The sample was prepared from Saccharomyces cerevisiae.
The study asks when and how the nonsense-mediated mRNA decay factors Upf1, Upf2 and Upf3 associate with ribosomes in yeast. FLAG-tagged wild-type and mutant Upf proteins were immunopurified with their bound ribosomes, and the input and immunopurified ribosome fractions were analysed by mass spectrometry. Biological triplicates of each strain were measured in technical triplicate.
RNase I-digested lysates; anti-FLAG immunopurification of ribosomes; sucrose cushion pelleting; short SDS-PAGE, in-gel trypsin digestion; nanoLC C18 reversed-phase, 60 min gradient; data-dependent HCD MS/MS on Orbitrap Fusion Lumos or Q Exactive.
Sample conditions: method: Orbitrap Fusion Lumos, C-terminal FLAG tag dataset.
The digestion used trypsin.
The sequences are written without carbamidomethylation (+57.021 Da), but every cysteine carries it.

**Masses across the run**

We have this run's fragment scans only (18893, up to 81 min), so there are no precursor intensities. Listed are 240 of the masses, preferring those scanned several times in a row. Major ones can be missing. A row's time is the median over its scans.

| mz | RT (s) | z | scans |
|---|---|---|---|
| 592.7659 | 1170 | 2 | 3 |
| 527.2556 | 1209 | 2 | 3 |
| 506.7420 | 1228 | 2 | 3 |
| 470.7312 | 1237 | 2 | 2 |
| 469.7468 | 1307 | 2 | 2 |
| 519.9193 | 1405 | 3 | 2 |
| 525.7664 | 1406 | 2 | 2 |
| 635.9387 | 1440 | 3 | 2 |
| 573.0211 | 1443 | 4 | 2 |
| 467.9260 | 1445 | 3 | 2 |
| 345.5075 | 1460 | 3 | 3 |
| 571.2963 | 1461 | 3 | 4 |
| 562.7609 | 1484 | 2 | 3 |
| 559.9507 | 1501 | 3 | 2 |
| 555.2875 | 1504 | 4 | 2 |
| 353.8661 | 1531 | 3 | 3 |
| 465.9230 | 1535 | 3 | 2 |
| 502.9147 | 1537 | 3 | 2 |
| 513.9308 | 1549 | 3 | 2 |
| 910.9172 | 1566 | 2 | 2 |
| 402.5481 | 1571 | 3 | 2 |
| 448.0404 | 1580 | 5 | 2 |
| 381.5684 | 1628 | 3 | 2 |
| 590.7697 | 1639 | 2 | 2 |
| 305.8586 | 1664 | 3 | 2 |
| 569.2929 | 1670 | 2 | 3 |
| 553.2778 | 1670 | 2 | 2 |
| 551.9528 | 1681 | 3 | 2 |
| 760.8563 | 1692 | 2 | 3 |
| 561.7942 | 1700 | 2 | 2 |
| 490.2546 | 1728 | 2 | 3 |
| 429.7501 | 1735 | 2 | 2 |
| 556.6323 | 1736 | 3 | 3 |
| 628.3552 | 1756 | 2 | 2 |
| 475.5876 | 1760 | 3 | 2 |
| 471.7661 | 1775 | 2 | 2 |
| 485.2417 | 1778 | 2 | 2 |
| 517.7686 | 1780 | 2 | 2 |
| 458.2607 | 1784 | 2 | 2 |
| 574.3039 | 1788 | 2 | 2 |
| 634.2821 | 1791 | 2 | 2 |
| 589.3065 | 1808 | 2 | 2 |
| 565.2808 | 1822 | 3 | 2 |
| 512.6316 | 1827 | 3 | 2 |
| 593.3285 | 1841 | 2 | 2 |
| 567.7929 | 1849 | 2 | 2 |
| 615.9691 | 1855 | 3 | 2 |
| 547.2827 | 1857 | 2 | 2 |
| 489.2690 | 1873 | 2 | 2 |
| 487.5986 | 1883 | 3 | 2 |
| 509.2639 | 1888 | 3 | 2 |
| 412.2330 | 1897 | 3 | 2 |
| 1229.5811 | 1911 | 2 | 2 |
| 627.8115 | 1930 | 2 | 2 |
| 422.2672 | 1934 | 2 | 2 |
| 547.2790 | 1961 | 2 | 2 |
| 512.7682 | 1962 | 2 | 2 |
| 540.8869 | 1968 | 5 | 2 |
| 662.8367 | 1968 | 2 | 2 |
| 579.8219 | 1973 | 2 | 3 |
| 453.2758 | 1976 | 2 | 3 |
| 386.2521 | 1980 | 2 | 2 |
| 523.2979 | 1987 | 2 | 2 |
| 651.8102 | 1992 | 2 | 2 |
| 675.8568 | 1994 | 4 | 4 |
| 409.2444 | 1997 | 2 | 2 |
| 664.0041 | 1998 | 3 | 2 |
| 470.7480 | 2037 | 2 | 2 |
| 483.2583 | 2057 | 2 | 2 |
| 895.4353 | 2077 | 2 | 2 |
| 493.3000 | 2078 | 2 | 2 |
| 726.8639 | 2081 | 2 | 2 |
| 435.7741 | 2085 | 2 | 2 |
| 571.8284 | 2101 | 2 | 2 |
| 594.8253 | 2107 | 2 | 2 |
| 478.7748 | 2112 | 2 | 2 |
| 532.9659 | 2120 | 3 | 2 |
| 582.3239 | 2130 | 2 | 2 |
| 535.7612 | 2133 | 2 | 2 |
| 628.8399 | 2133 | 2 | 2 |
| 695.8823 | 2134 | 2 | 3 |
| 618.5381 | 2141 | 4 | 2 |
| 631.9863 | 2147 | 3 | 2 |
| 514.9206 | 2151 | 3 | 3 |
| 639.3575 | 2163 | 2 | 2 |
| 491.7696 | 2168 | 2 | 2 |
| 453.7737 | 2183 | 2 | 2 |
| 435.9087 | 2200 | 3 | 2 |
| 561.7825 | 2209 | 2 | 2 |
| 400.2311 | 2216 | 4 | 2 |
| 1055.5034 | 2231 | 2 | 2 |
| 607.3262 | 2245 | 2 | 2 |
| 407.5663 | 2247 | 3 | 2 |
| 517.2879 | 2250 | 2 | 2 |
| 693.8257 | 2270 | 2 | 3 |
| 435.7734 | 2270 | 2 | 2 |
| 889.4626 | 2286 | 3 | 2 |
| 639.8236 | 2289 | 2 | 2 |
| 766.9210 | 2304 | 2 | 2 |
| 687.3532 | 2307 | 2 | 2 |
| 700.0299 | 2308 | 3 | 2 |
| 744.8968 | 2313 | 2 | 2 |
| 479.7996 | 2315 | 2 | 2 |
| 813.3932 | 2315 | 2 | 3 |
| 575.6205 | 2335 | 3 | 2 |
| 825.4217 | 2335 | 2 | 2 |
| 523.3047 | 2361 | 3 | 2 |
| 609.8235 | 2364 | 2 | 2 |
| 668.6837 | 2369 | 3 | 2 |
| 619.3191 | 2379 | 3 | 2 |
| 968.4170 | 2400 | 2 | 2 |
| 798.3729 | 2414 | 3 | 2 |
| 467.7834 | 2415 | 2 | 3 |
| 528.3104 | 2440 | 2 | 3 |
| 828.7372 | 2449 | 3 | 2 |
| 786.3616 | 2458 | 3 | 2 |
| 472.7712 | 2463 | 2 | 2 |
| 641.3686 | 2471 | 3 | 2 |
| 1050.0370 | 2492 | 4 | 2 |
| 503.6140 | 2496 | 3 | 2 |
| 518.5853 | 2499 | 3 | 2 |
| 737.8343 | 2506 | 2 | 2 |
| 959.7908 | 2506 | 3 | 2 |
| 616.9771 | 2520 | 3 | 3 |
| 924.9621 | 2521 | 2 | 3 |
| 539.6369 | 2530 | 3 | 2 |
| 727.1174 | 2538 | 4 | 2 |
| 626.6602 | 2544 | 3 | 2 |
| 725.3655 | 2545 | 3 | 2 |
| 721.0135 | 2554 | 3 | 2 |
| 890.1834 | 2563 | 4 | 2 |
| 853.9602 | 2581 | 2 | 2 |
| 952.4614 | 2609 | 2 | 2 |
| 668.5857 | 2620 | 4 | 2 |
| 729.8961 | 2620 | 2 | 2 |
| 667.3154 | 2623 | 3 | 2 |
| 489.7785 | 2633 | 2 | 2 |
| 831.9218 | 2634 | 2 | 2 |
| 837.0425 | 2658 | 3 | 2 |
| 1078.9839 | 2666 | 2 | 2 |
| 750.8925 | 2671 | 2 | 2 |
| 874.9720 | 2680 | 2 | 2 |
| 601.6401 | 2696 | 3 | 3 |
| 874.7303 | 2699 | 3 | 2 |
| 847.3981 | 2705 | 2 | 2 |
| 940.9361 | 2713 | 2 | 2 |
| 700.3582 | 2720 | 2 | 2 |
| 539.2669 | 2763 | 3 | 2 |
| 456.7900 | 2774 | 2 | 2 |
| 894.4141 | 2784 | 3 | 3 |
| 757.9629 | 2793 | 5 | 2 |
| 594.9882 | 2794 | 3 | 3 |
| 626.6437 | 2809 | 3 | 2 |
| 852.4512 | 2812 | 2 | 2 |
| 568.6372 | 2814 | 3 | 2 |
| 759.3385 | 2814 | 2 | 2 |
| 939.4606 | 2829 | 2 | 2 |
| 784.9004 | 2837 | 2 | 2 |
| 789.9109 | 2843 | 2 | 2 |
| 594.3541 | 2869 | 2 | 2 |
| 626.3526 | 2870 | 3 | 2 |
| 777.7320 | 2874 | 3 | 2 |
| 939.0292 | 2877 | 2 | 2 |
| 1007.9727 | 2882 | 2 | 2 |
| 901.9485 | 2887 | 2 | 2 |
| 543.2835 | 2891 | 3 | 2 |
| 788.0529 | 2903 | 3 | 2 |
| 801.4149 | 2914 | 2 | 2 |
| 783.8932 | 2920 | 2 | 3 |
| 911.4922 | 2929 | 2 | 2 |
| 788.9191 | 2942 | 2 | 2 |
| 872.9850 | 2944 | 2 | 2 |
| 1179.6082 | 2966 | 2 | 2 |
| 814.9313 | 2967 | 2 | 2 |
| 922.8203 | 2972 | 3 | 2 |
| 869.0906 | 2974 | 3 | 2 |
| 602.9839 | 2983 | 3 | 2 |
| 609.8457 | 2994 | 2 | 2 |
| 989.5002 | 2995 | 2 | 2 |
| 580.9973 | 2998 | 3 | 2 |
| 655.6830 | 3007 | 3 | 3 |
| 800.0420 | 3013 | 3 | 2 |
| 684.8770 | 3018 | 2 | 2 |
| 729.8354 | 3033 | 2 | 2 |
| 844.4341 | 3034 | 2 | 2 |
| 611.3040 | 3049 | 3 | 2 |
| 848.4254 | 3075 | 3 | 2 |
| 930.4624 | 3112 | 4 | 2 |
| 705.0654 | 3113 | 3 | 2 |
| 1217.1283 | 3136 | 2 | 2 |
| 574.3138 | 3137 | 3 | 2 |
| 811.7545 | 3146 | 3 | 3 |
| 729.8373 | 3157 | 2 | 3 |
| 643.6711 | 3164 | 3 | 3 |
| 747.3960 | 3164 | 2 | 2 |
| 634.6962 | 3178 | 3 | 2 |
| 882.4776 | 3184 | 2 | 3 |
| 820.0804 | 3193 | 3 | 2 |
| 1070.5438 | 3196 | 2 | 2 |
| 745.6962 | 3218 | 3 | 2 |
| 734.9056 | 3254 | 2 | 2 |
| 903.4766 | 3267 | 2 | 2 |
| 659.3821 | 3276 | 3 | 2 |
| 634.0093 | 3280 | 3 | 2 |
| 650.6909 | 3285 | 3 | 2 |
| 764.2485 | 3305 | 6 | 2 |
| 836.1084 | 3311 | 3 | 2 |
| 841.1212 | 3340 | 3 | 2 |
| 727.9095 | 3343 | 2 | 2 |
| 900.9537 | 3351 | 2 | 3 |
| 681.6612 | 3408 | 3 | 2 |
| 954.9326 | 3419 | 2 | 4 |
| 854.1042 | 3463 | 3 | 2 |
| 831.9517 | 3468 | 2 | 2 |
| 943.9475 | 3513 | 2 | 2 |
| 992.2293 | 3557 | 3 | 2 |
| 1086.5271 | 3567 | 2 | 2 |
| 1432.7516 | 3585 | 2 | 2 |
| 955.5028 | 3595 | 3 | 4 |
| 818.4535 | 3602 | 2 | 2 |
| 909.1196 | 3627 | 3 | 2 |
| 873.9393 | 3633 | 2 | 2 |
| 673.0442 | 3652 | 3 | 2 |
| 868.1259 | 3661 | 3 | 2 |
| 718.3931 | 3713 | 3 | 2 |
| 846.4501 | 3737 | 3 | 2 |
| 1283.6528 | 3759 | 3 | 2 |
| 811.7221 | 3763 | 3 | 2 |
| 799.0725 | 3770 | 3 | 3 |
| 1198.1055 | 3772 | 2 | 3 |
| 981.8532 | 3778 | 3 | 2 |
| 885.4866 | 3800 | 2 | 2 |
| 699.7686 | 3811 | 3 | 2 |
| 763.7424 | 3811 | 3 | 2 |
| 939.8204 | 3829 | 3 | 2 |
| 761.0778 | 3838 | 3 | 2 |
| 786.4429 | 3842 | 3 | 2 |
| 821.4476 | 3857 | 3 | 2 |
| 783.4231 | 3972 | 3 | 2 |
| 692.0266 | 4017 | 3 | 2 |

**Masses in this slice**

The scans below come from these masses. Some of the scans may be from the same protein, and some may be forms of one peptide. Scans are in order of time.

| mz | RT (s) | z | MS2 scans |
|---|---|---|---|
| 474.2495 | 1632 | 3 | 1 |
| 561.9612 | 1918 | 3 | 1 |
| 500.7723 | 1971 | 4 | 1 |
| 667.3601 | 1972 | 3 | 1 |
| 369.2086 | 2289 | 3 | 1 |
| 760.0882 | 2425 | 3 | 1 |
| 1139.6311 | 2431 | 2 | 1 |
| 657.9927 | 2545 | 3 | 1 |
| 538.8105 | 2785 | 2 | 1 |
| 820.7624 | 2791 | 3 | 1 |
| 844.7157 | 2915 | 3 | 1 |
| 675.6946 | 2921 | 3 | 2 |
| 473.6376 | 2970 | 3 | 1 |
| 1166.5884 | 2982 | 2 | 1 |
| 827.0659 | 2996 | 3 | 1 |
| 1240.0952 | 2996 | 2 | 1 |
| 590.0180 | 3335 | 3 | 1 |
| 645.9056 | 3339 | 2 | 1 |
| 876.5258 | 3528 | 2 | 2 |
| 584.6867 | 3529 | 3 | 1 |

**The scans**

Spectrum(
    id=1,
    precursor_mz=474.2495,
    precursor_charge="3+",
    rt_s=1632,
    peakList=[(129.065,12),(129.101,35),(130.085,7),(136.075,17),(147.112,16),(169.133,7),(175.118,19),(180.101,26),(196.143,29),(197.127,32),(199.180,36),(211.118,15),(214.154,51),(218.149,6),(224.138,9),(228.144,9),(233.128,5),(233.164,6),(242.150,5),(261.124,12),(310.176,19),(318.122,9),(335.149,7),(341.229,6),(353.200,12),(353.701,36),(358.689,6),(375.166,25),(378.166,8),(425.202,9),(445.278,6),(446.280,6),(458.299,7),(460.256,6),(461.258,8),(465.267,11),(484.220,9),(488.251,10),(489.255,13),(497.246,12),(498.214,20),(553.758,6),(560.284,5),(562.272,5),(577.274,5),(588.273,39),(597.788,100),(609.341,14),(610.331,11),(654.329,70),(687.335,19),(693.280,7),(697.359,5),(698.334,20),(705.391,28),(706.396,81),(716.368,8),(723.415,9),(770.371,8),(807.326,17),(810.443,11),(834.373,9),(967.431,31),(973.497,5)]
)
Assignments: 175.118 y1, 335.149 y2, 498.214 y3, 698.334 y5, 967.431 y8, 484.220 y8^2, 562.272 y9^2, 597.788 y10^2, 654.329 y11^2, 723.415 b7, 810.443 b8, 318.122 y2-NH3, 553.758 y9-NH3^2, 706.396 b7-NH3, 353.701 b7-NH3^2, 199.180 a2, 228.144 int(AR), 341.229 int(LAR), 136.075 Imm-Y
Best candidate: LLARPGDSLYCR 0.99
From: Dimethyladenosine transferase (DIM1, P41819)
Probably mixed in: YRDEENIFIKPSNDR (4+), giving 588.273 y5, 693.280 b5, 716.368 y6, 807.326 b6

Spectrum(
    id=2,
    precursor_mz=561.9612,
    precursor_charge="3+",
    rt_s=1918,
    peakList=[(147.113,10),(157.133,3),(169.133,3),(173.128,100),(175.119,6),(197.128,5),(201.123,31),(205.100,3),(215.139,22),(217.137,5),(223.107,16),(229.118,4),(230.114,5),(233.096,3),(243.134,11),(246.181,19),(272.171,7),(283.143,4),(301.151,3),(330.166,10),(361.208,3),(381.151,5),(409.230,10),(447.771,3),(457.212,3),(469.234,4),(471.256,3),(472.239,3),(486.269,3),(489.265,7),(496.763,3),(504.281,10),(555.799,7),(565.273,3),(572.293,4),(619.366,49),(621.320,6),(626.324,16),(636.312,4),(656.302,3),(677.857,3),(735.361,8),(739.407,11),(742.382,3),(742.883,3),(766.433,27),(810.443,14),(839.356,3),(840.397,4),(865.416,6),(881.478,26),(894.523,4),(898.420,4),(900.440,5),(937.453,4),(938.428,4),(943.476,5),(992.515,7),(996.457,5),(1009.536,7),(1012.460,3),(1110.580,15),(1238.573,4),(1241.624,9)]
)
Assignments: 147.113 y1, 246.181 y2, 361.208 y3, 489.265 y4, 626.324 y5, 739.407 y6, 810.443 y7, 881.478 y8, 1009.536 y9, 1110.580 y10, 555.799 y10^2, 1241.624 y11, 621.320 y11^2, 677.857 y12^2, 742.382 y13^2, 201.123 b2, 330.166 b3, 471.256 y4-H2O, 472.239 y4-NH3, 992.515 y9-NH3, 496.763 y9-NH3^2, 173.128 a2, 205.100 int(MT-CO), 215.139 int(EI-CO), 229.118 int(VE), 230.114 int(TQ), 233.096 int(MT), 243.134 int(EI), 301.151 int(TQA), 381.151 int(HQD), 742.883 y13^2 13C
Best candidate: TVEIMTQAALHQDVK 0.99
From: Protein SDA1 (SDA1, P53313)

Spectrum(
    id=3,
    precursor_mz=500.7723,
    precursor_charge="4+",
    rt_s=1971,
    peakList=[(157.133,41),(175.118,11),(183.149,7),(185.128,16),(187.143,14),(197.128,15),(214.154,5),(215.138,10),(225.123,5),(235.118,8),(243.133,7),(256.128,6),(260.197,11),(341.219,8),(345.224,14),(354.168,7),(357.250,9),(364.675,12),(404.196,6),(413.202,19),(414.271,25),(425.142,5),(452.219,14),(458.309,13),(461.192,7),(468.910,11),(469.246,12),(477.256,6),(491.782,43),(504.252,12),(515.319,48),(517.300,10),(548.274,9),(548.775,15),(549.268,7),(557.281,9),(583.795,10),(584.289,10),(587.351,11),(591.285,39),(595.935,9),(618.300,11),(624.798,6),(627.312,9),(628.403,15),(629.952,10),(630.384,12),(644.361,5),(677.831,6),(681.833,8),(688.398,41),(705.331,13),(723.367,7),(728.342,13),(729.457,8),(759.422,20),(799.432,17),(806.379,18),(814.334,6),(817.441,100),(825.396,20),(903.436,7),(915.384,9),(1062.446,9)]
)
Assignments: 260.197 y2, 357.250 y3, 414.271 y4, 515.319 y5, 628.403 y6, 729.457 y7, 557.281 b9^2, 548.274 b9-H2O^2, 583.795 b10-H2O^2, 584.289 b10-NH3^2, 627.312 b11-H2O^2, 677.831 b12-H2O^2
Best candidate: QDKREELVDASTLTGPIK 0.90
From: Protein SDA1 (SDA1, P53313)
Probably mixed in: AIETELGLR (2+), giving 175.118 y1, 185.128 b2, 345.224 y3, 458.309 y4, 587.351 y5, 688.398 y6, 817.441 y7

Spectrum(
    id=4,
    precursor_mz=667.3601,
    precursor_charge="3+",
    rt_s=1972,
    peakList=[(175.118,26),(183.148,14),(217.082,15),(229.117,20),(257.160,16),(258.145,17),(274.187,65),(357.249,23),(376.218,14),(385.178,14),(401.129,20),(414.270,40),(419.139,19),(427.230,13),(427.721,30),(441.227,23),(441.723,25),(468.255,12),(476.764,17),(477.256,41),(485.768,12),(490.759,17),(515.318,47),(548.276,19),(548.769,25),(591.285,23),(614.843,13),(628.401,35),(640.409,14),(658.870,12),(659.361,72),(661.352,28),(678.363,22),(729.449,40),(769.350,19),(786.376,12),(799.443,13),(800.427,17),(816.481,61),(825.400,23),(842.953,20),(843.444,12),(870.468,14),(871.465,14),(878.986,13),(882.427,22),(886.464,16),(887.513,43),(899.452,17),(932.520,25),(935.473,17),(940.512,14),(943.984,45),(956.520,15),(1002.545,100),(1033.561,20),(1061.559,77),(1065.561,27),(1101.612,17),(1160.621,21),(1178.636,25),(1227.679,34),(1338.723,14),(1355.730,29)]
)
Same neutral mass as scan 3, at another charge and at about the same time. Recurring here: that scan's y3, y4, y5, y6 and y7.
Assignments: 357.249 y3, 414.270 y4, 515.318 y5, 628.401 y6, 729.449 y7, 816.481 y8, 887.513 y9, 1002.545 y10, 1101.612 y11, 878.986 y16^2, 786.376 b6, 899.452 b7, 769.350 b6-NH3, 385.178 b6-NH3^2, 882.427 b7-NH3, 441.227 b7-H2O^2, 441.723 b7-NH3^2, 490.759 b8-H2O^2, 548.276 b9-H2O^2, 548.769 b9-NH3^2, 871.465 a7, 661.352 precursor-H2O^3
Best candidate: QDKREELVDASTLTGPIK 0.99
From: Protein SDA1 (SDA1, P53313)

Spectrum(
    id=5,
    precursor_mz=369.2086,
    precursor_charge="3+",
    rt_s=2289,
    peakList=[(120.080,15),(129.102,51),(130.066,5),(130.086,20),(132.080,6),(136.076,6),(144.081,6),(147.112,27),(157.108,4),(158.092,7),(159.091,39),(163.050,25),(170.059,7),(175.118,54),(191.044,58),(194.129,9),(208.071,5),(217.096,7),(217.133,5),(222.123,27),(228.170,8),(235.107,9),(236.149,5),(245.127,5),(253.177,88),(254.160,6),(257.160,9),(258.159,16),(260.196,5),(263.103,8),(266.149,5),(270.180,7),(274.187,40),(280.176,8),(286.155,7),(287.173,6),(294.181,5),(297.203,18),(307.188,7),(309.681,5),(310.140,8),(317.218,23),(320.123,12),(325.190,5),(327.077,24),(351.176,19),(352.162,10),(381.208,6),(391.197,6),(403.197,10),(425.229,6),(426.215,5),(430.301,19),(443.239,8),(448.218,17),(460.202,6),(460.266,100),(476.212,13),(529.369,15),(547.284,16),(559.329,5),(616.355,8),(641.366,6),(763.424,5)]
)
Assignments: 175.118 y1, 460.266 b4, 287.173 b5^2, 157.108 y1-H2O, 158.092 y1-NH3, 443.239 b4-NH3, 222.123 b4-NH3^2
Best candidate: KTMVLTDAAR 0.35
From: Mitochondrial inner membrane i-AAA protease supercomplex subunit YME1 (YME1, P32795), if the peptide is right

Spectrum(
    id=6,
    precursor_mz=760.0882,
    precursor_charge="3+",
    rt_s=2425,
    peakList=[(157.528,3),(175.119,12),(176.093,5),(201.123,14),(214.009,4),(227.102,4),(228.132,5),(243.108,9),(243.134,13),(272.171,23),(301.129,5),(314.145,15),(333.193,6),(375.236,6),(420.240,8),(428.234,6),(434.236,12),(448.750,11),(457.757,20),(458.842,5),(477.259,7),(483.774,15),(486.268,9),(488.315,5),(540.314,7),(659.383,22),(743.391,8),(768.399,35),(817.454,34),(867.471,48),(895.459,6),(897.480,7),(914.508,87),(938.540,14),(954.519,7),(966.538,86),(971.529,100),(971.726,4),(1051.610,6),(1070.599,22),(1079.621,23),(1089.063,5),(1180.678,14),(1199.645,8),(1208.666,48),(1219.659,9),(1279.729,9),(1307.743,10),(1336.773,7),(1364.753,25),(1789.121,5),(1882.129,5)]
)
Assignments: 175.119 y1, 375.236 y3, 488.315 y4, 659.383 y6, 817.454 y8, 914.508 y9, 457.757 y9^2, 971.529 y10, 486.268 y10^2, 1070.599 y11, 1199.645 y12, 768.399 b7, 867.471 b8, 434.236 b8^2, 966.538 b9, 483.774 b9^2, 1079.621 b10, 540.314 b10^2, 1208.666 b11, 1307.743 b12, 1364.753 b13, 897.480 y9-NH3, 448.750 y9-H2O^2, 477.259 y10-H2O^2, 938.540 a9, 1180.678 a11, 201.123 int(TV), 228.132 int(NL), 243.134 int(LE)
Best candidate: AQIRPSDVVLEVGPGTGNLTVR 0.99
From: Dimethyladenosine transferase (DIM1, P41819)

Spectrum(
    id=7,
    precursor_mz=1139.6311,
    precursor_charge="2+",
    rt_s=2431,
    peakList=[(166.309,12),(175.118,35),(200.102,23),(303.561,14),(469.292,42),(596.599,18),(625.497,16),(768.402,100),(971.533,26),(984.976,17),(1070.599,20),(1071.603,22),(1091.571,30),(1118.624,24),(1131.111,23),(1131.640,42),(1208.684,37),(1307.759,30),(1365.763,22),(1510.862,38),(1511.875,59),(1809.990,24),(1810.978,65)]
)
The same neutral mass as scan 6, at another charge and at about the same time. Shared peaks include scan 6's b7, b11, y1, y10 and y11.
Assignments: 175.118 y1, 971.533 y10, 1070.599 y11, 1510.862 y15, 1809.990 y18, 200.102 b2, 469.292 b4, 768.402 b7, 1208.684 b11, 1131.111 precursor-NH3^2, 1071.603 y11 13C, 1511.875 y15 13C
Best candidate: AQIRPSDVVLEVGPGTGNLTVR 0.90
From: Dimethyladenosine transferase (DIM1, P41819)

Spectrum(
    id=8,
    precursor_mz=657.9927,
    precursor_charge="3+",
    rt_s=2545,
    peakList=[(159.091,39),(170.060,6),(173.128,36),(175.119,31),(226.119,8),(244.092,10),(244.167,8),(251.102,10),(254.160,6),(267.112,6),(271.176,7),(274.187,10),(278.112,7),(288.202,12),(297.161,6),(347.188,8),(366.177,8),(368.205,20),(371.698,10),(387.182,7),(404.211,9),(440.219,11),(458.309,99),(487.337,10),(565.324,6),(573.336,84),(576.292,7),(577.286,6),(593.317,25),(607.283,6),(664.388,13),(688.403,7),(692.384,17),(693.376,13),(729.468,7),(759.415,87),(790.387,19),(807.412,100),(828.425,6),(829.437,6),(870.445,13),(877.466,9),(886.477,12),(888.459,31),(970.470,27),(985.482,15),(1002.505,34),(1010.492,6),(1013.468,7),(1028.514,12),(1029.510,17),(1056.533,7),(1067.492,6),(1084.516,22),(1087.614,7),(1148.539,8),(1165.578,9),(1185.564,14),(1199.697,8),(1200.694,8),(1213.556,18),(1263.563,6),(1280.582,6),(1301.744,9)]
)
Assignments: 175.119 y1, 288.202 y2, 458.309 y4, 573.336 y5, 759.415 y6, 888.459 y7, 1002.505 y8, 1165.578 y9, 1280.582 y10, 368.205 b3, 593.317 b5, 297.161 b5^2, 692.384 b6, 807.412 b7, 404.211 b7^2, 970.470 b8, 1084.516 b9, 1213.556 b10, 607.283 b10^2, 271.176 y2-NH3, 371.698 y6-NH3^2, 870.445 y7-H2O, 985.482 y8-NH3, 1148.539 y9-NH3, 1263.563 y10-NH3, 576.292 b5-NH3, 790.387 b7-NH3, 1067.492 b9-NH3, 565.324 a5, 664.388 a6, 1185.564 a10, 226.119 int(PQ), 244.092 int(NE), 254.160 int(PR), 278.112 int(YN), 159.091 Imm-W
Best candidate: NPRPQVDYNEWDGLLR 0.99
From: Dimethyladenosine transferase (DIM1, P41819)

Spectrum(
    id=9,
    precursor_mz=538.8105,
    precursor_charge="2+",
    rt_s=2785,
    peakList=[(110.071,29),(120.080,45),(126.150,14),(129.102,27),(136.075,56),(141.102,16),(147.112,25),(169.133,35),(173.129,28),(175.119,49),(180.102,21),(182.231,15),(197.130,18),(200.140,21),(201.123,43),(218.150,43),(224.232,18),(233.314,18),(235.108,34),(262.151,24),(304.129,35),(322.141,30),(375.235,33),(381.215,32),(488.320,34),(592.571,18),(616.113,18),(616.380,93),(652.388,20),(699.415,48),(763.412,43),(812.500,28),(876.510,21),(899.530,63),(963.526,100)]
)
Assignments: 175.119 y1, 262.151 y2, 375.235 y3, 488.320 y4, 616.380 y5, 763.412 y6, 963.526 y8, 201.123 b2, 699.415 y6-CH4SO, 812.500 y7-CH4SO, 899.530 y8-CH4SO, 173.129 a2
Best candidate: ISLM[Oxidation]QLLSR 0.99
From: Protein SDA1 (SDA1, P53313)

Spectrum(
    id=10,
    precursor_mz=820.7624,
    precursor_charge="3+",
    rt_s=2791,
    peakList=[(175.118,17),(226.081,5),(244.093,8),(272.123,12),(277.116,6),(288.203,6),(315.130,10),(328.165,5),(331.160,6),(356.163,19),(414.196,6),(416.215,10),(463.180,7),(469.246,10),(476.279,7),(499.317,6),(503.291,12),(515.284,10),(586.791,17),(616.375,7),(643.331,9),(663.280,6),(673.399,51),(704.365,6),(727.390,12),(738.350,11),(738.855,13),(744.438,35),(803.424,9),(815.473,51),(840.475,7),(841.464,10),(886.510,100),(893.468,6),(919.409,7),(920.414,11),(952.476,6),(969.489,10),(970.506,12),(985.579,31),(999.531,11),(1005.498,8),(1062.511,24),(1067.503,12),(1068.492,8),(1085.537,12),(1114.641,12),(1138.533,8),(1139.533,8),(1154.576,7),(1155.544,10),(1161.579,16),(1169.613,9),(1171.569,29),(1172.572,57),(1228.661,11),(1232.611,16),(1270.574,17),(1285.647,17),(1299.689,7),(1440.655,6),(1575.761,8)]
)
Assignments: 175.118 y1, 288.203 y2, 503.291 y4, 616.375 y5, 673.399 y6, 744.438 y7, 815.473 y8, 886.510 y9, 985.579 y10, 1114.641 y11, 1228.661 y12, 1299.689 y13, 704.365 b6, 803.424 b7, 1005.498 b9, 1062.511 b10, 1161.579 b11, 1232.611 b12, 738.350 b14^2, 970.506 b20-H2O^2, 226.081 int(NE-H2O), 244.093 int(NE), 272.123 int(DGV), 277.116 int(EF), 315.130 int(ANE), 414.196 int(VANE), 463.180 int(ADEF), 738.855 b14^2 13C
Best candidate: KIADEFVSDGVANEVAAAGINTIR 0.99
From: Protein SDA1 (SDA1, P53313)

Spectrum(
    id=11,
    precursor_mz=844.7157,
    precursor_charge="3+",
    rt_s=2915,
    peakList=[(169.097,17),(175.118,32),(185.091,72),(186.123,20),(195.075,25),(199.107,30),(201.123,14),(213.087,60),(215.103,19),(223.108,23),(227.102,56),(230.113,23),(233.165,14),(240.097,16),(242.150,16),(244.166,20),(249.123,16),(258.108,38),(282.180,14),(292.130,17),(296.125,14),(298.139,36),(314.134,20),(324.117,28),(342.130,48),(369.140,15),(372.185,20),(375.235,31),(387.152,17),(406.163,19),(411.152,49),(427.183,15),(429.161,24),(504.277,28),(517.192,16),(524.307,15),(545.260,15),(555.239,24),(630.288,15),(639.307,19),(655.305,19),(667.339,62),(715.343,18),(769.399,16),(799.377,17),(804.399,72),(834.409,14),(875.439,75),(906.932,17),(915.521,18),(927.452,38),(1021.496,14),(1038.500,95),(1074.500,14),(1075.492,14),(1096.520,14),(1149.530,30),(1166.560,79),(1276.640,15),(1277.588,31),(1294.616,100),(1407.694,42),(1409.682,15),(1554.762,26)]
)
Assignments: 175.118 y1, 375.235 y3, 504.277 y4, 667.339 y5, 804.399 y6, 875.439 y7, 1038.500 y8, 1166.560 y9, 1294.616 y10, 1407.694 y11, 1554.762 y12, 906.932 y14^2, 213.087 b2, 342.130 b3, 429.161 b4, 1149.530 y9-NH3, 1277.588 y10-NH3, 639.307 y10-NH3^2, 195.075 b2-H2O, 324.117 b3-H2O, 411.152 b4-H2O, 185.091 a2, 314.134 a3, 199.107 int(PE-CO), 201.123 int(SL), 227.102 int(PE), 230.113 int(QE-CO), 240.097 int(QE-H2O), 242.150 int(LQ), 258.108 int(QE), 292.130 int(YQ), 369.140 int(QEE-H2O), 387.152 int(QEE), 406.163 int(EEF)
Best candidate: DPESYQEEFLQQYAHYESLR 0.99
From: Protein SDA1 (SDA1, P53313)

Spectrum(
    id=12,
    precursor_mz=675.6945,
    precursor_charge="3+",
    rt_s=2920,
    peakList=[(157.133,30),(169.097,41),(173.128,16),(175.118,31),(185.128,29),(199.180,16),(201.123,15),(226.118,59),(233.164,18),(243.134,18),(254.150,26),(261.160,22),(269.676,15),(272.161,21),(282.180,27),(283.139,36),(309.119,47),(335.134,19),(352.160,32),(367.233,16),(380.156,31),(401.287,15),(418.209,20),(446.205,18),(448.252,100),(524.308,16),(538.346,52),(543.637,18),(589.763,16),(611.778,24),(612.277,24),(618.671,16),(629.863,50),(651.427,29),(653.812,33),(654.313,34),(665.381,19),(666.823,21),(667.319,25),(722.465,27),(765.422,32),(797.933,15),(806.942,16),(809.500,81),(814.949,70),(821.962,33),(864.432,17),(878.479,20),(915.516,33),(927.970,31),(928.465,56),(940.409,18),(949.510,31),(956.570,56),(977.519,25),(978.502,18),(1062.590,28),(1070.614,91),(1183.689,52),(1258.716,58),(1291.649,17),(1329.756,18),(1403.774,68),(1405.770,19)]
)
Assignments: 175.118 y1, 401.287 y3, 538.346 y4, 269.676 y4^2, 651.427 y5, 722.465 y6, 809.500 y7, 956.570 y8, 1070.614 y9, 1183.689 y10, 1403.774 y12, 814.949 y14^2, 618.671 y17^3, 261.160 y4-NH3^2, 309.119 b4-NH3, 380.156 b5-NH3, 226.118 int(PGA), 283.139 int(PQG), 446.205 int(PQGY)
Best candidate: NGPGAPQGYLNFSAIHLLR 0.99
From: Protein SDA1 (SDA1, P53313)
Probably mixed in: ALSILAEAPVLASDRLPYK (3+), giving 185.128 b2, 272.161 b3, 949.510 y8, 1062.590 y9, 1258.716 y11, 1329.756 y12

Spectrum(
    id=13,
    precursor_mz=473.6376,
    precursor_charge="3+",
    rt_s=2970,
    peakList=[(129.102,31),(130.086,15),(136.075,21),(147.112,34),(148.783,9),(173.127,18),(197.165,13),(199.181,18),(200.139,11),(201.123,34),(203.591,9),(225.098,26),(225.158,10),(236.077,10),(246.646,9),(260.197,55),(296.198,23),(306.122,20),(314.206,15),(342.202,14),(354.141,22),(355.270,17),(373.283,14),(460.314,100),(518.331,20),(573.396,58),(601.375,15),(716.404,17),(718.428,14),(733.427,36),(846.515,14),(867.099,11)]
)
Assignments: 147.112 y1, 260.197 y2, 373.283 y3, 460.314 y4, 573.396 y5, 355.270 b3, 518.331 b4, 733.427 b6, 846.515 b7, 129.102 y1-H2O, 130.086 y1-NH3, 225.158 b2-NH3, 601.375 b5-H2O, 716.404 b6-NH3, 173.127 int(IS-CO), 201.123 int(IS), 296.198 int(LIS-H2O), 314.206 int(LIS), 136.075 Imm-Y
Best candidate: KIIYTNLISLLK 0.99
From: Protein SDA1 (SDA1, P53313)

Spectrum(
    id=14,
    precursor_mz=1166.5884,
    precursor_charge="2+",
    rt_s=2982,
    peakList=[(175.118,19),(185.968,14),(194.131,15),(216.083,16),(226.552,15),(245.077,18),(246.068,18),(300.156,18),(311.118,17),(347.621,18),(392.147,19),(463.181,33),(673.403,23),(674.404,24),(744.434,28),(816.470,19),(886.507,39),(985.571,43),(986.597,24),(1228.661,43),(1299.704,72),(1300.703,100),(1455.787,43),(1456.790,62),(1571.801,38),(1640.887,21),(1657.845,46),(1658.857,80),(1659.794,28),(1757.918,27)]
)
Compared with scan 10, the neutral mass is about 128.10 Da lighter. Recurring here: that scan's y1, y6, y7, y9, y10, y12 and y13.
Assignments: 175.118 y1, 673.403 y6, 744.434 y7, 886.507 y9, 985.571 y10, 1228.661 y12, 1299.704 y13, 1455.787 y15, 1657.845 y17, 300.156 b3, 1659.794 b17, 245.077 int(DE), 392.147 int(DEF), 463.181 int(ADEF), 1300.703 y13 13C, 1456.790 y15 13C, 1658.857 y17 13C
Best candidate: IADEFVSDGVANEVAAAGINTIR 0.90
From: Protein SDA1 (SDA1, P53313)

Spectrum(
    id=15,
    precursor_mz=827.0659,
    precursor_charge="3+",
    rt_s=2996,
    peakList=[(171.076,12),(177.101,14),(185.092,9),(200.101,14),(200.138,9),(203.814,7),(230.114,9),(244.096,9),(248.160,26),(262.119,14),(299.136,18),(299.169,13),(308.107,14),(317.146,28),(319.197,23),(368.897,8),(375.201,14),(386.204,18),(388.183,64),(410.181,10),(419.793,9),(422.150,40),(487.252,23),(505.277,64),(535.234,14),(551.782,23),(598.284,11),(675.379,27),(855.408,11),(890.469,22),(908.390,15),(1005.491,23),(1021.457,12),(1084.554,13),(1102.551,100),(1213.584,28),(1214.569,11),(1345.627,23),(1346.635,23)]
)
Assignments: 248.160 y2, 319.197 y3, 505.277 y4, 675.379 y6, 890.469 y8, 1005.491 y9, 1102.551 y10, 551.782 y10^2, 1345.627 y12, 317.146 b3, 388.183 b4, 487.252 b5, 908.390 b8, 1021.457 b9, 1084.554 y10-H2O, 1213.584 y11-NH3, 171.076 b2-H2O, 299.136 b3-H2O, 200.101 int(QA), 230.114 int(TQ), 262.119 int(FN), 299.169 int(QAV), 308.107 int(CF), 375.201 int(FNL), 386.204 int(SQGI), 422.150 int(CFN), 535.234 int(CFNL), 598.284 int(PDSQGI), 1346.635 y12 13C
Best candidate: STQAVCFNLLDQPDSQGIWATK 0.99
From: Protein SDA1 (SDA1, P53313)

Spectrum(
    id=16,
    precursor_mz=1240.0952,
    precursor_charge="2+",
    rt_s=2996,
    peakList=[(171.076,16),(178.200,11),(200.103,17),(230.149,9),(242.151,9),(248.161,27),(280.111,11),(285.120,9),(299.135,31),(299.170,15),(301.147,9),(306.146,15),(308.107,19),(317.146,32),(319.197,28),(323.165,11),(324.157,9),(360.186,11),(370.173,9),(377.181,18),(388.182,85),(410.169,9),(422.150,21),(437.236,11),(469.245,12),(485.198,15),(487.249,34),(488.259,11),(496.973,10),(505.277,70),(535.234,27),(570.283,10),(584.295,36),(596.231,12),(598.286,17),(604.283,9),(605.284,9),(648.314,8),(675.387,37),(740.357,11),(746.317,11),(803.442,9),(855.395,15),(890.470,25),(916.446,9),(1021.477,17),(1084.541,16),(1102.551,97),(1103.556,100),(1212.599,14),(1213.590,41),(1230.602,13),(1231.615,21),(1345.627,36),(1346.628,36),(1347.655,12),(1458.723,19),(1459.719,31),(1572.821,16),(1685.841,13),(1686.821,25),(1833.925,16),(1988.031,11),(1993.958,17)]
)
Same neutral mass as scan 15, at another charge and at about the same time. Recurring here: scan 15's b9, y2, y3, y4, y6, y8, y10 and y12.
Assignments: 248.161 y2, 319.197 y3, 505.277 y4, 675.387 y6, 803.442 y7, 890.470 y8, 1102.551 y10, 1230.602 y11, 1345.627 y12, 1458.723 y13, 1685.841 y15, 317.146 b3, 388.182 b4, 487.249 b5, 1021.477 b9, 230.149 y2-H2O, 1084.541 y10-H2O, 1212.599 y11-H2O, 1213.590 y11-NH3, 171.076 b2-H2O, 299.135 b3-H2O, 370.173 b4-H2O, 469.245 b5-H2O, 360.186 a4, 200.103 int(QA), 280.111 int(CF-CO), 299.170 int(QAV), 308.107 int(CF), 422.150 int(CFN), 485.198 int(PDSQG), 535.234 int(CFNL), 598.286 int(PDSQGI), 1103.556 y10 13C, 1346.628 y12 13C, 1459.719 y13 13C
Best candidate: STQAVCFNLLDQPDSQGIWATK 0.99
From: Protein SDA1 (SDA1, P53313)

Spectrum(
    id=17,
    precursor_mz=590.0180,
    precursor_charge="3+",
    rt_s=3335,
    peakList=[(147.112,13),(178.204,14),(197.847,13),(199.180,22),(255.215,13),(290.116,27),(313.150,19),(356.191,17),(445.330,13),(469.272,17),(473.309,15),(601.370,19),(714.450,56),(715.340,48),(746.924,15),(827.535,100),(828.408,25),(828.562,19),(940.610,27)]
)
Assignments: 147.112 y1, 473.309 y4, 601.370 y5, 714.450 y6, 827.535 y7, 940.610 y8, 290.116 b3, 715.340 b7, 313.150 int(PTN), 356.191 int(LQN)
Best candidate: AAM[Oxidation]LPTNIILLQNLVK 0.99
From: Protein SDA1 (SDA1, P53313)

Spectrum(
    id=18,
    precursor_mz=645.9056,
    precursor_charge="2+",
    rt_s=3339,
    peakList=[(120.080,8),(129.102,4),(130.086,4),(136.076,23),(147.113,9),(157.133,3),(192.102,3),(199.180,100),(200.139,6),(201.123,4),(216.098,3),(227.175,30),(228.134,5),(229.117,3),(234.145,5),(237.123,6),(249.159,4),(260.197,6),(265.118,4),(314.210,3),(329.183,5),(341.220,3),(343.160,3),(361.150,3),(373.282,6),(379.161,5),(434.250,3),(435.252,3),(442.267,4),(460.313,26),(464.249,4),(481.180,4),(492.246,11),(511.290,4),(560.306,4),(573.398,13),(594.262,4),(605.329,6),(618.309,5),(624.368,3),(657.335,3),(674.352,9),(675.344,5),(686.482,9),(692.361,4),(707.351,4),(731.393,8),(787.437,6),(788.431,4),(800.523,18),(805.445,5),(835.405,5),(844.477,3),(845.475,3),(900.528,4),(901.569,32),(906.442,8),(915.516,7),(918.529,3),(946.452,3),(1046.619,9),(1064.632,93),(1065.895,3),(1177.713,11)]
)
Relative to scan 13, the neutral mass is about 128.09 Da lighter. The peaks in common include that scan's y1, y2, y3, y4 and y5. Moved by the same mass: that scan's b3 to 227.175 (b2 here), b6 to 605.329 (b5 here).
Assignments: 147.113 y1, 260.197 y2, 373.282 y3, 460.313 y4, 573.398 y5, 686.482 y6, 800.523 y7, 901.569 y8, 1064.632 y9, 1177.713 y10, 227.175 b2, 605.329 b5, 918.529 b8, 129.102 y1-H2O, 130.086 y1-NH3, 1046.619 y9-H2O, 900.528 b8-H2O, 199.180 a2, 200.139 int(NL-CO), 201.123 int(IS), 216.098 int(TN), 228.134 int(NL), 237.123 int(YT-CO), 265.118 int(YT), 314.210 int(LIS), 329.183 int(TNL), 341.220 int(NLI), 361.150 int(YTN-H2O), 379.161 int(YTN), 442.267 int(TNLI), 492.246 int(IYTN), 136.076 Imm-Y
Best candidate: IIYTNLISLLK 0.99
From: Protein SDA1 (SDA1, P53313)
Probably mixed in: NDNHIIQAIALLDQLDK (3+), giving 481.180 b4, 594.262 b5, 618.309 y5, 707.351 b6, 731.393 y6, 835.405 b7, 844.477 y7, 906.442 b8, 915.516 y8

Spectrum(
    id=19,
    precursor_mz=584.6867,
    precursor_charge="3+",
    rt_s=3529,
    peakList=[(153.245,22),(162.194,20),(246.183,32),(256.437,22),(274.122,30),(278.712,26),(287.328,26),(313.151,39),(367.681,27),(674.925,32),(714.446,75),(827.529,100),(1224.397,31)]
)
Against scan 17, this peptide measures about 15.99 Da lighter. The peaks in common include that scan's y6 and y7. Shifted by that mass: scan 17's b3 to 274.122.
Assignments: 246.183 y2, 714.446 y6, 827.529 y7, 274.122 b3, 674.925 y12-NH3^2, 313.151 int(PTN)
Best candidate: AAMLPTNIILLQNLVK 0.90
From: Protein SDA1 (SDA1, P53313)

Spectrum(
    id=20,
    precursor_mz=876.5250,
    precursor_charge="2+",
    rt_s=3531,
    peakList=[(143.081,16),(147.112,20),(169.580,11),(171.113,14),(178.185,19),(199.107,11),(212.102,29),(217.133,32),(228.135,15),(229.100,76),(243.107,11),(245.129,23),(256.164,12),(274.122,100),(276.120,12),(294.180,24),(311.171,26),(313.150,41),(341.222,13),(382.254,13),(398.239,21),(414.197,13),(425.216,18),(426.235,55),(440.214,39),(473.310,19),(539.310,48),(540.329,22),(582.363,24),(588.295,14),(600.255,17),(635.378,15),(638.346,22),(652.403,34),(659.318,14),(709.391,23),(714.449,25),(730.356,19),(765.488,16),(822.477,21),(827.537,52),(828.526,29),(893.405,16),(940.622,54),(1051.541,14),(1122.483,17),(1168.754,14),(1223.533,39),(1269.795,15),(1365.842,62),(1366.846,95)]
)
Same neutral mass as scan 19, in a different charge state and at about the same time. Recurring here: that scan's b3, y6 and y7.
Assignments: 147.112 y1, 473.310 y4, 714.449 y6, 827.537 y7, 940.622 y8, 1365.842 y12, 143.081 b2, 274.122 b3, 313.150 int(PTN), 426.235 int(LPTN), 652.403 int(PTNIIL), 1366.846 y12 13C
Best candidate: AAMLPTNIILLQNLVK 0.99
From: Protein SDA1 (SDA1, P53313)

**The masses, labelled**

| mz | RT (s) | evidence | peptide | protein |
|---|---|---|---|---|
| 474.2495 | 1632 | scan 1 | LLARPGDSLYCR | DIM1 |
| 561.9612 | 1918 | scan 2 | TVEIMTQAALHQDVK | SDA1 |
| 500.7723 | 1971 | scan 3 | QDKREELVDASTLTGPIK | SDA1 |
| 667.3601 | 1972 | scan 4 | QDKREELVDASTLTGPIK | SDA1 |
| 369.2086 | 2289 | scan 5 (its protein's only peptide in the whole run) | KTMVLTDAAR (only a guess) | YME1, if the peptide is right (rests on one peptide) |
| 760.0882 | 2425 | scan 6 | AQIRPSDVVLEVGPGTGNLTVR | DIM1 |
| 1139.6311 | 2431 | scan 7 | AQIRPSDVVLEVGPGTGNLTVR | DIM1 |
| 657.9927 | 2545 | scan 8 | NPRPQVDYNEWDGLLR | DIM1 |
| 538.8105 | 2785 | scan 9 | ISLM[Oxidation]QLLSR | SDA1 |
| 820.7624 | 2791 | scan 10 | KIADEFVSDGVANEVAAAGINTIR | SDA1 |
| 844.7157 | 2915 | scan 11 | DPESYQEEFLQQYAHYESLR | SDA1 |
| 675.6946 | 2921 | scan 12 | NGPGAPQGYLNFSAIHLLR | SDA1 |
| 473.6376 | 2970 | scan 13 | KIIYTNLISLLK | SDA1 |
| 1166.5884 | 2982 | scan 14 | IADEFVSDGVANEVAAAGINTIR | SDA1 |
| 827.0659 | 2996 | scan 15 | STQAVCFNLLDQPDSQGIWATK | SDA1 |
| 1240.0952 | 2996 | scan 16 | STQAVCFNLLDQPDSQGIWATK | SDA1 |
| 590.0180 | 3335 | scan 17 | AAM[Oxidation]LPTNIILLQNLVK | SDA1 |
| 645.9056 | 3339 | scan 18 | IIYTNLISLLK | SDA1 |
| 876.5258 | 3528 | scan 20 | AAMLPTNIILLQNLVK | SDA1 |
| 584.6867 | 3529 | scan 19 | AAMLPTNIILLQNLVK | SDA1 |

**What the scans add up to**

- Scans 1, 6, 7 and 8: 3 peptides of Dimethyladenosine transferase (DIM1, P41819). These scans cover residues 52-73, 163-174 and 213-228 of its 318 residues.
- Scans 2, 3, 4, 9, 10, 11, 12, 13, 14, 15, 16, 17, 18, 19 and 20: 11 peptides of Protein SDA1 (SDA1, P53313). These scans cover residues 7-22, 24-43, 178-189, 203-224, 240-254, 319-337, 365-373, 426-449 and 668-685 of its 767 residues.